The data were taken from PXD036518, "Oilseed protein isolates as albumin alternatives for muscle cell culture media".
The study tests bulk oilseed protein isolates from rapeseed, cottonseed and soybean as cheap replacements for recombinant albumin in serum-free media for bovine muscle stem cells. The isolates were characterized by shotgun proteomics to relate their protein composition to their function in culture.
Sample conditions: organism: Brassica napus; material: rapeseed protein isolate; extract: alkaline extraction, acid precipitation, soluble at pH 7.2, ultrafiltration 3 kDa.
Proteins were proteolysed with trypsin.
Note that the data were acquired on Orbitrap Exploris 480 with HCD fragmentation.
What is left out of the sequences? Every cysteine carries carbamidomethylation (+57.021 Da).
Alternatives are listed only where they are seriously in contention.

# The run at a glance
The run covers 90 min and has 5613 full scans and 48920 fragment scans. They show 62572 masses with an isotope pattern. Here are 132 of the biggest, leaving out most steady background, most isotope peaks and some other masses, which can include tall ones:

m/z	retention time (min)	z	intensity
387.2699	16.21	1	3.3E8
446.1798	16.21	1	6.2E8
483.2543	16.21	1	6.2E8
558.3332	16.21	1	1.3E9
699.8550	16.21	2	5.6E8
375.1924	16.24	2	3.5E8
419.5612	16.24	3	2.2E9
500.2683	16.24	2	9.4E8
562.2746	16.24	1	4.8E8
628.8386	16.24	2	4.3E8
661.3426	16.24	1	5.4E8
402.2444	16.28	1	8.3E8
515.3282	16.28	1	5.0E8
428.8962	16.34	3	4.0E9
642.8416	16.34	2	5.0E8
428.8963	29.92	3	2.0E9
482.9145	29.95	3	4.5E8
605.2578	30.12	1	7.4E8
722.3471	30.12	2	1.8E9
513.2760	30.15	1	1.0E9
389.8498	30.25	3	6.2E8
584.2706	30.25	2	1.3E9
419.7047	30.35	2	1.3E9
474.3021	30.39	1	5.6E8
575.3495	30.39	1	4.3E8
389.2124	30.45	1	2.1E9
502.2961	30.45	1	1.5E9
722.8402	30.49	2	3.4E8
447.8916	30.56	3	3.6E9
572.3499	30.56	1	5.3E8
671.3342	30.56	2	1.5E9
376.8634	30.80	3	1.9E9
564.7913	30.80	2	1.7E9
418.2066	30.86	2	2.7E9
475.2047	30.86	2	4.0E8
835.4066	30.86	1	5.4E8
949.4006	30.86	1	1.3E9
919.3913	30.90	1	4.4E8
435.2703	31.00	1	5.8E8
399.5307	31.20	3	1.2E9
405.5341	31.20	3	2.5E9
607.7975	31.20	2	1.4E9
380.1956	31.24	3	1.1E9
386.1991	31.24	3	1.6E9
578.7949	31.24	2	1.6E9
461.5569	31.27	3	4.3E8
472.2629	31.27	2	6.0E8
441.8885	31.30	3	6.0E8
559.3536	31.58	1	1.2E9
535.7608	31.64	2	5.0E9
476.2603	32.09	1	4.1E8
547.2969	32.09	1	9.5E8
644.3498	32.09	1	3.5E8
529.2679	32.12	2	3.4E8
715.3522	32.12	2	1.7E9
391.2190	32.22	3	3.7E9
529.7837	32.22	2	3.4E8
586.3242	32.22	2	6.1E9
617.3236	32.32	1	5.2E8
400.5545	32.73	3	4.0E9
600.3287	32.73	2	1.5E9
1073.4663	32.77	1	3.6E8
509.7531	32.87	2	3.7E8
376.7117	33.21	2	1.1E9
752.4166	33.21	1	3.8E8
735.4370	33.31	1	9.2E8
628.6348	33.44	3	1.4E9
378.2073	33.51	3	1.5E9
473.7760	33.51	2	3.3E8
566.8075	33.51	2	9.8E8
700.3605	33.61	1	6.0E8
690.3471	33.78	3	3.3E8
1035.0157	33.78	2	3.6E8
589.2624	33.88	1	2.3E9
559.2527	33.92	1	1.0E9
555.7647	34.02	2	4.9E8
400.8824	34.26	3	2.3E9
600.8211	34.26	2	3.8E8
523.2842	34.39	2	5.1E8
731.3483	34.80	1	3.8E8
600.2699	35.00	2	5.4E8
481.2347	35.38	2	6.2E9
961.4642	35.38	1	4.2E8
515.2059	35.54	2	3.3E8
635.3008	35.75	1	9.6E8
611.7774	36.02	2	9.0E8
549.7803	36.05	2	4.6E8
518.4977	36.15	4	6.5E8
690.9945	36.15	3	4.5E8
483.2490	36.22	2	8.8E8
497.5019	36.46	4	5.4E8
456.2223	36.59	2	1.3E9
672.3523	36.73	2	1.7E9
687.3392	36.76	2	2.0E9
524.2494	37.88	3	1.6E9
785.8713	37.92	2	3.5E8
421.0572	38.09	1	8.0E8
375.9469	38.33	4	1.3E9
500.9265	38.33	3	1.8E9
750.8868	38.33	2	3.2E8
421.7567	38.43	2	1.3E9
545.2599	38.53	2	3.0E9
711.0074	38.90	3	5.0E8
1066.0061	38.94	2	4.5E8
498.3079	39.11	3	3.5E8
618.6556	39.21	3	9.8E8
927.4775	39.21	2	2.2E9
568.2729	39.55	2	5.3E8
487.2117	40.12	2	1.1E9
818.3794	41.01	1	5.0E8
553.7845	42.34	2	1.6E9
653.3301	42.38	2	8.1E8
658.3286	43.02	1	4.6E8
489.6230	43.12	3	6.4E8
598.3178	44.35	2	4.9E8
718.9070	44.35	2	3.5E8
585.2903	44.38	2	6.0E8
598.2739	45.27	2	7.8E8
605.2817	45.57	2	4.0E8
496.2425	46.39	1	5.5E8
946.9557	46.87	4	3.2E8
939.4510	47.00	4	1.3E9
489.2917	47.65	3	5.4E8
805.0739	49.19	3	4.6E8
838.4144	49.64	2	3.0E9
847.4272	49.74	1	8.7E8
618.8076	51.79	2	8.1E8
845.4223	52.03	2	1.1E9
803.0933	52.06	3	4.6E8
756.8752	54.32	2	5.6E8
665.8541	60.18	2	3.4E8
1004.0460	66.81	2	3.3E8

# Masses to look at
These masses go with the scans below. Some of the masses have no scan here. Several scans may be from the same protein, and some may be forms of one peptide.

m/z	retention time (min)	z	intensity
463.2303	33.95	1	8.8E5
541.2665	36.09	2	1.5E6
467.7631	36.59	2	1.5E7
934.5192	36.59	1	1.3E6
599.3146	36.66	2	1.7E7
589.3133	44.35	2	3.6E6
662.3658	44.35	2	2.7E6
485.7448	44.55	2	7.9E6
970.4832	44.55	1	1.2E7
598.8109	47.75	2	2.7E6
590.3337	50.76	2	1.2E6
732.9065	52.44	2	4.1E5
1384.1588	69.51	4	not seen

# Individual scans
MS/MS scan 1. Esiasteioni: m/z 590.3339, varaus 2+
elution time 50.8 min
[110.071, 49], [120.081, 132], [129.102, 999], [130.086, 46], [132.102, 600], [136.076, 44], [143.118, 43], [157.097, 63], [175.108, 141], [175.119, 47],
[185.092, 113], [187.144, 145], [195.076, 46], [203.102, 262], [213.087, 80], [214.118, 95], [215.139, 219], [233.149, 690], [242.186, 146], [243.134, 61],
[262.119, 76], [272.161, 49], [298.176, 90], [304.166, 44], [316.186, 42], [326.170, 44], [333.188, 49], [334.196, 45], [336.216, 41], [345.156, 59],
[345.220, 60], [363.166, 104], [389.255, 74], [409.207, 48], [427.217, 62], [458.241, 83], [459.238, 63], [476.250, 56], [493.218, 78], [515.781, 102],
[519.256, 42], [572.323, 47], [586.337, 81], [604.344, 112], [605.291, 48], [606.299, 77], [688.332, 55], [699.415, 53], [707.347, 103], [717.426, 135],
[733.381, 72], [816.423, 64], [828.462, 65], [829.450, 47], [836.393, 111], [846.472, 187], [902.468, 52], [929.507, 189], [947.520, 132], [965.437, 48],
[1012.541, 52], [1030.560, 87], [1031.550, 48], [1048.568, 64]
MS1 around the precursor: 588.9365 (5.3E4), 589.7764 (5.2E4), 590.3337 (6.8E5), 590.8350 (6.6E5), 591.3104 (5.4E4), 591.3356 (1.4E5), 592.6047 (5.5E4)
Rank 1: IKFNTLETTL, probability 98%
Fragment annotation:
ion	m/z
Imm-F	120.081
y1	132.102
internal TT-CO	175.108
internal TT-H2O	185.092
internal TT	203.102
y2-H2O	215.139
y2	233.149
b2	242.186
internal LE	243.134
internal FN	262.119
y3-H2O	316.186
y3	334.196
internal FNT-H2O	345.156
internal FNT	363.166
b3	389.255
internal FNTL	476.250
b9-H2O 2+	515.781
b5-H2O	586.337
b5	604.344
b6-H2O	699.415
b6	717.426
b7-H2O	828.462
b7-NH3	829.450
b7	846.472
b8-H2O	929.507
b8	947.520
b9-H2O	1030.560
b9	1048.568

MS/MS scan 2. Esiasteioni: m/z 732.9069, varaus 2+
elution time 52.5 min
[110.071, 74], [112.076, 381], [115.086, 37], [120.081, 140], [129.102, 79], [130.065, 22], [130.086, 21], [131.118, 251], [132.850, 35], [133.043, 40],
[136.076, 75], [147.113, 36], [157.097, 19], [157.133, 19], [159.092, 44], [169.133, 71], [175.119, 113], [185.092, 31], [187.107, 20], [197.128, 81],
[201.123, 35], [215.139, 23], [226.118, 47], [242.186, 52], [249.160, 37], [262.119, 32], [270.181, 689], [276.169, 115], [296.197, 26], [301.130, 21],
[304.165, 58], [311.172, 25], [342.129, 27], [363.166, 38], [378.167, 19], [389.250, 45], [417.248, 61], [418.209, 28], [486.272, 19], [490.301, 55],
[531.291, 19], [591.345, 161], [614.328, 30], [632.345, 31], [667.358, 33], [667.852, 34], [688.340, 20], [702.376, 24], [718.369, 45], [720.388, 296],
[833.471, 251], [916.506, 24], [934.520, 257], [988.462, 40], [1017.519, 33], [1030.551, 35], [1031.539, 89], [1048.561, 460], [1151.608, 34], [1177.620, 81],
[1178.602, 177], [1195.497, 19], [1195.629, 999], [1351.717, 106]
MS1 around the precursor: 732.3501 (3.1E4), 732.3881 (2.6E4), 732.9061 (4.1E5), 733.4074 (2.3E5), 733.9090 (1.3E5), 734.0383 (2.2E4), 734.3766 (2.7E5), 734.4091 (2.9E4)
Rank 1: IK[Formyl]FNTLETTLTR, probability 90%
Fragment annotation:
ion	m/z
Imm-F	120.081
y1	175.119
internal TL-H2O	197.128
internal TL	215.139
a2	242.186
internal FN	262.119
b2	270.181
y2	276.169
internal K[Formyl]F	304.165
internal FNT	363.166
y3	389.250
b3	417.248
internal K[Formyl]FN	418.209
y4	490.301
b4	531.291
y5	591.345
b5-H2O	614.328
b5	632.345
y11-H2O 2+	667.358
y11-NH3 2+	667.852
y6-H2O	702.376
y6	720.388
y7	833.471
y8-H2O	916.506
y8	934.520
y9-H2O	1030.551
y9-NH3	1031.539
y9	1048.561
y10-H2O	1177.620
y10-NH3	1178.602
y10	1195.629
y11	1351.717

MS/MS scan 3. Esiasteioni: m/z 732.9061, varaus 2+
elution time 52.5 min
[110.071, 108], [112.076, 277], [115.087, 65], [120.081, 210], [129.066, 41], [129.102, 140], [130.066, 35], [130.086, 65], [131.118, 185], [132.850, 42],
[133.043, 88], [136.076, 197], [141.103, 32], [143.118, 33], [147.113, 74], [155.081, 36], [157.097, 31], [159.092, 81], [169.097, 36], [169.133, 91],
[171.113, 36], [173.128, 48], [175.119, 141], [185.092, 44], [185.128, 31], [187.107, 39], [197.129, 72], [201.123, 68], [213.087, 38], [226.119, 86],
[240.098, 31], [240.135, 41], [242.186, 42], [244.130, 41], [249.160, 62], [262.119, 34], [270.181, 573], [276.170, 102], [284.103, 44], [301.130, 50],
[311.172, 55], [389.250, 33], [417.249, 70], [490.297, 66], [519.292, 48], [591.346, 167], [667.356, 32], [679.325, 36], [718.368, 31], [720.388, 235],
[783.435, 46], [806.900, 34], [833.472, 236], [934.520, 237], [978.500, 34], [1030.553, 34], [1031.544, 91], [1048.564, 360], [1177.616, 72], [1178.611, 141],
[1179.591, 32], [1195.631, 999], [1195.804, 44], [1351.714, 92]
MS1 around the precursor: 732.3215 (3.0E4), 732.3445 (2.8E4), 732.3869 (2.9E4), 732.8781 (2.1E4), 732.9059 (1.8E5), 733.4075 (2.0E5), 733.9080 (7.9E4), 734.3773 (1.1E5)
The same precursor as scan 2 and at about the same time. Shared peaks include that scan's y4, y5, y6, y7, y8, y9, y10 and y11.
Rank 1: IK[Formyl]FNTLETTLTR, probability 90%
Fragment annotation:
ion	m/z
Imm-F	120.081
y1	175.119
a2	242.186
internal FN	262.119
b2	270.181
y2	276.170
y3	389.250
b3	417.249
y4	490.297
y5	591.346
y11-H2O 2+	667.356
y6	720.388
y7	833.472
y8	934.520
y9-H2O	1030.553
y9-NH3	1031.544
y9	1048.564
y10-H2O	1177.616
y10-NH3	1178.611
y10	1195.631
y11	1351.714

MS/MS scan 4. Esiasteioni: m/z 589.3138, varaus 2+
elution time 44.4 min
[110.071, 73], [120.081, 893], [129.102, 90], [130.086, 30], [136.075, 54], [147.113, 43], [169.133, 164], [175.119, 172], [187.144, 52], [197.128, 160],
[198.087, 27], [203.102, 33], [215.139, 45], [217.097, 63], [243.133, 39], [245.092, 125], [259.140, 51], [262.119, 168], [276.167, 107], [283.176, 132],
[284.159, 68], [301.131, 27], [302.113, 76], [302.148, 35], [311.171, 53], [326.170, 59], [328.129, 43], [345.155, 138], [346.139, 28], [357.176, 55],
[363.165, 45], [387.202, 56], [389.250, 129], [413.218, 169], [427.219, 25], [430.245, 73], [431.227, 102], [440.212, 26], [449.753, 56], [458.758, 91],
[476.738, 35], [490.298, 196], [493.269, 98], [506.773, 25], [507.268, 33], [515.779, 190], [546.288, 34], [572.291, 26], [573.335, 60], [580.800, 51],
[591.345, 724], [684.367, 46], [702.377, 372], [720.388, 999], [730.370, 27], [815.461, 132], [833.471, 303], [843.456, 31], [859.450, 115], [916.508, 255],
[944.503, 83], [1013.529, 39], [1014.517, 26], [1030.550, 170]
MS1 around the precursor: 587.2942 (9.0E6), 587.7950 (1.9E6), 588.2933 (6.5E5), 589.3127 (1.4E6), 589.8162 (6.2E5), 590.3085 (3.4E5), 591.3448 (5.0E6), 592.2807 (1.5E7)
Relative to scan 3, this peptide measures about 287.18 Da lighter. Shared peaks include that scan's y1, y2, y3, y4 and y5.
Rank 1: FNTLE[Dehydrated]TTLTR, probability 85% or something unlisted, probability 15%
Fragment annotation:
ion	m/z
Imm-F	120.081
y1	175.119
internal TL-CO	187.144
internal TL-H2O	197.128
internal TT	203.102
internal TL	215.139
b2-NH3	245.092
y2-NH3	259.140
b2	262.119
y2	276.167
internal TLE[Dehydrated]	326.170
b3-H2O	345.155
b3-NH3	346.139
b3	363.165
y3	389.250
internal TLE[Dehydrated]T	427.219
internal NTLE[Dehydrated]	440.212
y8-H2O 2+	449.753
y8 2+	458.758
y4	490.298
y9-H2O 2+	506.773
y9-NH3 2+	507.268
y9 2+	515.779
y5-H2O	573.335
parent-NH3 2+	580.800
y5	591.345
y6-H2O	684.367
y6	702.377
y7	815.461
y8	916.508
y9-NH3	1013.529
y9	1030.550

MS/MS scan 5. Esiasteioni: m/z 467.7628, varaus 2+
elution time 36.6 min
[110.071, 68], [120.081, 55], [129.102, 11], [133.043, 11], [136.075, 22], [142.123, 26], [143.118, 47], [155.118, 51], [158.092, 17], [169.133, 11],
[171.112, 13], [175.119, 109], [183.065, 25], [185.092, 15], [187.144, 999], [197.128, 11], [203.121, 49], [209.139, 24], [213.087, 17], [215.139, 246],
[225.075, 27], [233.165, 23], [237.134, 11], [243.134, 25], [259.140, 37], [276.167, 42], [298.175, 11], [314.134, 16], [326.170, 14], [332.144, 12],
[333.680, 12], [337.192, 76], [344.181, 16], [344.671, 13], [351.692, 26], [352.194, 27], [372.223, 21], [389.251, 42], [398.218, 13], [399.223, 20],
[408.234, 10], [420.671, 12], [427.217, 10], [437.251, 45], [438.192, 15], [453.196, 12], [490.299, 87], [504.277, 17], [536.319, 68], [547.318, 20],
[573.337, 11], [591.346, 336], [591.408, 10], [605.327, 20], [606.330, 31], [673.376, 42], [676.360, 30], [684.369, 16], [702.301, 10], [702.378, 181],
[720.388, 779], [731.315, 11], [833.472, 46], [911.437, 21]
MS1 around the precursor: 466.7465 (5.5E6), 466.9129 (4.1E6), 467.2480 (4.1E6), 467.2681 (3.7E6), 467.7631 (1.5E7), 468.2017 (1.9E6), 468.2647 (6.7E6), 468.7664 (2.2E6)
Compared with scan 4, this peptide measures about 243.10 Da lighter. Recurring here: that scan's y1, y2, y3, y4 and y5.
Rank 1: TLETTLTR, probability 99%
Fragment annotation:
ion	m/z
y1-NH3	158.092
y1	175.119
a2	187.144
b2-H2O	197.128
b2	215.139
internal LE	243.134
y2-NH3	259.140
y2	276.167
internal ETT-H2O	314.134
b3-H2O	326.170
internal ETT	332.144
b3	344.181
y6-H2O 2+	351.692
y3-NH3	372.223
y3	389.251
y7-H2O 2+	408.234
b4-H2O	427.217
y4	490.299
y5-H2O	573.337
y5	591.346
y6-H2O	702.378
y6	720.388
y7	833.472

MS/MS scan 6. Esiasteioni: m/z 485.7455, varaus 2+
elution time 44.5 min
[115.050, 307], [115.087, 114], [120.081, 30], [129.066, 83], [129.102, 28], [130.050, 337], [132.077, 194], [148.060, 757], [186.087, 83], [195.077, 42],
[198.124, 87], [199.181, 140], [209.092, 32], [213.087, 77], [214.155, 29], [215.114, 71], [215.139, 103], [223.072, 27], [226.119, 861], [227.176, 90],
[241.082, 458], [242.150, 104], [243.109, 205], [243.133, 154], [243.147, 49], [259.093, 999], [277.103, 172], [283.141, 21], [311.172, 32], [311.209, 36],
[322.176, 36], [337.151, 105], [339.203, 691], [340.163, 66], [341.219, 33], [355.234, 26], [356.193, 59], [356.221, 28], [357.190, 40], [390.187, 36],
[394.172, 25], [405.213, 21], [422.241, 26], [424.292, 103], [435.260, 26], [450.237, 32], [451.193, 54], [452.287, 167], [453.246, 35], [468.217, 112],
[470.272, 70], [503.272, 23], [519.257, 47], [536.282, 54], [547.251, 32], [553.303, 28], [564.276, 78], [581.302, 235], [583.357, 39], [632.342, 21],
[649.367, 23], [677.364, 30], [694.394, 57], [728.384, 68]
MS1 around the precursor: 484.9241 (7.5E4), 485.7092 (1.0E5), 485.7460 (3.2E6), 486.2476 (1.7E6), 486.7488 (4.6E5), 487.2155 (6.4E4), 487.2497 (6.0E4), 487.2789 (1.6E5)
Rank 1: GGQPQLIEE, probability 99%
Fragment annotation:
ion	m/z
b2	115.050
y1-H2O	130.050
y1	148.060
internal GQ	186.087
internal QP-CO	198.124
internal LI-CO	199.181
internal QL-CO	214.155
a3	215.114
internal IE-CO	215.139
internal QP	226.119
internal LI	227.176
internal QL	242.150
b3	243.109
internal IE	243.133
y2-H2O	259.093
y2	277.103
internal GQP	283.141
internal PQL	339.203
b4	340.163
internal QLI	355.234
internal LIE	356.221
y3	390.187
b5-NH3	451.193
internal PQLI	452.287
b5	468.217
y4	503.272
b6-NH3	564.276
b6	581.302
b7-NH3	677.364
b7	694.394
y6	728.384

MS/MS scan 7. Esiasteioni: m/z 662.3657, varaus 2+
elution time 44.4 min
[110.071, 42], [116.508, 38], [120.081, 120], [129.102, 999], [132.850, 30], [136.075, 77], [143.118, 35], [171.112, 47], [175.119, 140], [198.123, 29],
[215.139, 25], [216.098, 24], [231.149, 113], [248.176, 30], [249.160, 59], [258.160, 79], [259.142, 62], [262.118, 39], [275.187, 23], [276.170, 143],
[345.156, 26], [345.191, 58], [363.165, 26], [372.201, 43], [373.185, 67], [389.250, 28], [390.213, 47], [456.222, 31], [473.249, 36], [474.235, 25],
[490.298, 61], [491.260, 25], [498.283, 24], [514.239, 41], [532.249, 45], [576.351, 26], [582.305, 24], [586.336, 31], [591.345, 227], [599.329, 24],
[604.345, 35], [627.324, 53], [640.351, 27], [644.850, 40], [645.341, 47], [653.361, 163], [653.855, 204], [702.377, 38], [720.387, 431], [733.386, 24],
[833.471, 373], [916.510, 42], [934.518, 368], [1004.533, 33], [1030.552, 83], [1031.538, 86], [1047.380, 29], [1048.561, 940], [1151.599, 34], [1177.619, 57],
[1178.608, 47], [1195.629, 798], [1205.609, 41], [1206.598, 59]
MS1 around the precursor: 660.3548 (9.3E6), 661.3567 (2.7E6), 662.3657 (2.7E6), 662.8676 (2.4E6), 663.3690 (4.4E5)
Against scan 5, the neutral mass is about 389.21 Da heavier. Shared peaks include that scan's y1, y3, y4, y5, y6 and y7. Moved by the same mass: scan 5's b2 to 604.345 (b5 here), b3 to 733.386 (b6 here).
Rank 1: KFNTLETTLTR, probability 99%
Fragment annotation:
ion	m/z
Imm-F	120.081
y1	175.119
internal TL	215.139
internal NT	216.098
a2	248.176
b2-H2O	258.160
b2-NH3	259.142
internal FN	262.118
b2	276.170
internal FNT-H2O	345.156
internal FNT	363.165
b3-H2O	372.201
b3-NH3	373.185
y3	389.250
b3	390.213
b4-H2O	473.249
b4-NH3	474.235
y4	490.298
b4	491.260
a5	576.351
b5-H2O	586.336
y5	591.345
b5	604.345
parent-H2O 2+	653.361
parent-NH3 2+	653.855
y6-H2O	702.377
y6	720.387
b6	733.386
y7	833.471
y8-H2O	916.510
y8	934.518
b9-H2O	1030.552
b9-NH3	1031.538
b9	1048.561
y10-H2O	1177.619
y10-NH3	1178.608
y10	1195.629

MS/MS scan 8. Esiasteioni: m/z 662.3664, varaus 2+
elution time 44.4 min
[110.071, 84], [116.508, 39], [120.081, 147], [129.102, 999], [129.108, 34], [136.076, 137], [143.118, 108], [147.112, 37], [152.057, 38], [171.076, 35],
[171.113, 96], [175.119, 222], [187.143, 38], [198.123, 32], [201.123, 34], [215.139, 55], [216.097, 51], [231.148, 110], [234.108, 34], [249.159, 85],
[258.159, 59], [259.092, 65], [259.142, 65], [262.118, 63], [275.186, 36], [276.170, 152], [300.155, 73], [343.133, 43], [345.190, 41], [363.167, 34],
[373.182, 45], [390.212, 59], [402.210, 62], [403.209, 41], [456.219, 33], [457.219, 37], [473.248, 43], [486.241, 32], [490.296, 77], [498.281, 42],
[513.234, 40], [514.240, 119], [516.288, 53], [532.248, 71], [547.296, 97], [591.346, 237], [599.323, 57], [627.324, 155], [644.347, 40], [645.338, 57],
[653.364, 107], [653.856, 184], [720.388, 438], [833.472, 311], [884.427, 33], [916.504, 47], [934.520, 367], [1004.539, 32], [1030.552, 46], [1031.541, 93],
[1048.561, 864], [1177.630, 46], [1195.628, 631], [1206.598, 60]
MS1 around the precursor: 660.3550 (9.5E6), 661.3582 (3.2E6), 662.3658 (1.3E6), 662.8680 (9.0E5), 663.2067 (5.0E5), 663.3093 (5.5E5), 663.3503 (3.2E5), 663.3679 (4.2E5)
The same precursor as scan 7 and at about the same time. The peaks in common include that scan's b9, y1, y4, y5, y6, y7, y8 and y10.
Rank 1: KFNTLETTLTR, probability 99%
Fragment annotation:
ion	m/z
Imm-F	120.081
y1	175.119
internal TL-CO	187.143
internal TL	215.139
internal NT	216.097
b2-H2O	258.159
b2-NH3	259.142
internal FN	262.118
b2	276.170
internal FNT	363.167
b3-NH3	373.182
b3	390.212
b4-H2O	473.248
y4	490.296
y5	591.346
parent-H2O 2+	653.364
parent-NH3 2+	653.856
y6	720.388
y7	833.472
y8-H2O	916.504
y8	934.520
b9-H2O	1030.552
b9-NH3	1031.541
b9	1048.561
y10-H2O	1177.630
y10	1195.628

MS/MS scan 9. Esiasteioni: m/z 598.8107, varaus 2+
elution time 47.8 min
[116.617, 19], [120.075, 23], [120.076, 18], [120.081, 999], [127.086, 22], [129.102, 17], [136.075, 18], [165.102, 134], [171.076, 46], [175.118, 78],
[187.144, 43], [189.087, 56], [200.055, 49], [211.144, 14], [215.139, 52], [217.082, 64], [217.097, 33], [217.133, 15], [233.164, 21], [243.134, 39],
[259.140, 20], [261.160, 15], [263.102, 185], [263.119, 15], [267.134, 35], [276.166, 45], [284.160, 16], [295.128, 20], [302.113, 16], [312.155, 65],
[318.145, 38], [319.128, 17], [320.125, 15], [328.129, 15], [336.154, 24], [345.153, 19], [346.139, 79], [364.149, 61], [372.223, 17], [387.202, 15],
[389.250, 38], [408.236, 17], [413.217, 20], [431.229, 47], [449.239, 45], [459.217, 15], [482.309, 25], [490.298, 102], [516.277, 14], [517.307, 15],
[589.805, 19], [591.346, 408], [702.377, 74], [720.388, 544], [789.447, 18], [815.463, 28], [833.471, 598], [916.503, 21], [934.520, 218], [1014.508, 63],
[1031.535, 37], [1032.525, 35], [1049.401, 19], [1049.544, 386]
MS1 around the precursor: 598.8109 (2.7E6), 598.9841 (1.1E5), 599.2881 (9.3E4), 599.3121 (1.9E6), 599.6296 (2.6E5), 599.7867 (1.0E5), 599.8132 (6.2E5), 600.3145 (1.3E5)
Against scan 4, this peptide measures about 18.99 Da heavier. Shared peaks include that scan's y1, y2, y3, y4 and y5. Shifted by that mass: scan 4's y9 to 1049.544.
Rank 1: FN[Deamidated]TLETTLTR, probability 99%
Fragment annotation:
ion	m/z
Imm-F	120.081
y1	175.118
internal TL-CO	187.144
internal N[Deamidated]T-CO	189.087
internal TL	215.139
internal N[Deamidated]T	217.082
internal LE	243.134
y2-NH3	259.140
b2	263.102
y2	276.166
a3	336.154
b3-H2O	346.139
b3	364.149
y3-NH3	372.223
y3	389.250
y7-H2O 2+	408.236
y4	490.298
parent-H2O 2+	589.805
y5	591.346
y6-H2O	702.377
y6	720.388
y7-H2O	815.463
y7	833.471
y8-H2O	916.503
y8	934.520
y9-H2O	1031.535
y9-NH3	1032.525
y9	1049.544

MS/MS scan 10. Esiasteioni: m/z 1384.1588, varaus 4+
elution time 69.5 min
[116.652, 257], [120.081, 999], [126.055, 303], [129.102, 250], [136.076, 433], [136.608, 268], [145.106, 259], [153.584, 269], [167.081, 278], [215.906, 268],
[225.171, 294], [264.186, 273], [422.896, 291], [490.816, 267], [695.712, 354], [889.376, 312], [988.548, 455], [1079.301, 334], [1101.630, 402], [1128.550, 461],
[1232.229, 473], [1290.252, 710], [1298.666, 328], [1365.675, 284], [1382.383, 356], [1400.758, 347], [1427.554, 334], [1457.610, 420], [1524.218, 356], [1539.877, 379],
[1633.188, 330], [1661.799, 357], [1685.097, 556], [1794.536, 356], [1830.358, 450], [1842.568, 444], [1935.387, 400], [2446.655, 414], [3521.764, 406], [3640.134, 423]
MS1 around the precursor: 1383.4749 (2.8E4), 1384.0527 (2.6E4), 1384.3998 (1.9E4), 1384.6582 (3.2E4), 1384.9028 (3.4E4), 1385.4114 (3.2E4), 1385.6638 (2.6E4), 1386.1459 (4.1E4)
Rank 1: unassigned

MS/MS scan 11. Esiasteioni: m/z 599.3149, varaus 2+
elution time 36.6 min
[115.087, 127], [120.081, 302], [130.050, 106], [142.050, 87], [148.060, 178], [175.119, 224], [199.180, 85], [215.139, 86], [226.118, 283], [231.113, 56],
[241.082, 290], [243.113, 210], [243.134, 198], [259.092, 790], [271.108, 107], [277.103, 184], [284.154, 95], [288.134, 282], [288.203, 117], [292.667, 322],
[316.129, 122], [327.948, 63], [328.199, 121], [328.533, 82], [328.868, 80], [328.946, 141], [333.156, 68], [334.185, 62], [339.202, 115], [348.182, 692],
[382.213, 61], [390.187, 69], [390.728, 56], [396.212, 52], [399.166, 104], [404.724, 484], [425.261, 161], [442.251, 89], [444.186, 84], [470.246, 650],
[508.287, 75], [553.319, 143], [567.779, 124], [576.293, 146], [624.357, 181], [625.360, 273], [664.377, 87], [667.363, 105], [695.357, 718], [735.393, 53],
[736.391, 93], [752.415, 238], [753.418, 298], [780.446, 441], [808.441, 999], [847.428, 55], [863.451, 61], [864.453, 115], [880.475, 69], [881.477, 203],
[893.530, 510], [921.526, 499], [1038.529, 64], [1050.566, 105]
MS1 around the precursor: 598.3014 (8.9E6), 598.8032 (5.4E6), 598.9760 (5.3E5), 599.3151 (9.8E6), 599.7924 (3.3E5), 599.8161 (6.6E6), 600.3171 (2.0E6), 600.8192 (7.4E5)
Compared with scan 6, the neutral mass is about 227.14 Da heavier. Recurring here: scan 6's y1, y2 and y3. Moved by the same mass: scan 6's b3 to 470.246 (b5 here), b5 to 695.357 (b7 here), b6 to 808.441 (b8 here), b7 to 921.526 (b9 here).
Rank 1: ARGGQPQLIEE, probability 99%
Fragment annotation:
ion	m/z
y1-H2O	130.050
y1	148.060
internal IE-CO	215.139
internal QP	226.118
internal IE	243.134
y2-H2O	259.092
y2	277.103
b6 2+	284.154
internal PQL	339.202
b7 2+	348.182
y3	390.187
b8-NH3 2+	396.212
b8 2+	404.724
a5	442.251
b5	470.246
a7	667.363
b7	695.357
a8	780.446
b8	808.441
a9	893.530
b9	921.526
b10	1050.566

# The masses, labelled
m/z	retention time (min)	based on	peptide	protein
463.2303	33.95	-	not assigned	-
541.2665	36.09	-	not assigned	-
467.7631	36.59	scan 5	TLETTLTR	CRU1
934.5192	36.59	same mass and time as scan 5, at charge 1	TLETTLTR	CRU1
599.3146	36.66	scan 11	ARGGQPQLIEE	CRU1
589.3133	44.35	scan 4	FNTLE[Dehydrated]TTLTR	CRU1
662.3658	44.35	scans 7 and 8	KFNTLETTLTR	CRU1
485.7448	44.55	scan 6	GGQPQLIEE	CRU1
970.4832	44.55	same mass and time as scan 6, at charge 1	GGQPQLIEE	CRU1
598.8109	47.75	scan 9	FN[Deamidated]TLETTLTR	CRU1
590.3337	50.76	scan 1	IKFNTLETTL	CRU1
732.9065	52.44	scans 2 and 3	IK[Formyl]FNTLETTLTR	CRU1
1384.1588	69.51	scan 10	not assigned	-

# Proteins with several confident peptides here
- Scans 1, 2, 3, 4, 5, 6, 7, 8, 9 and 11: 7 peptides of Cruciferin CRU1 (CRU1, P33525). These scans cover residues 483-505 of its 509 residues.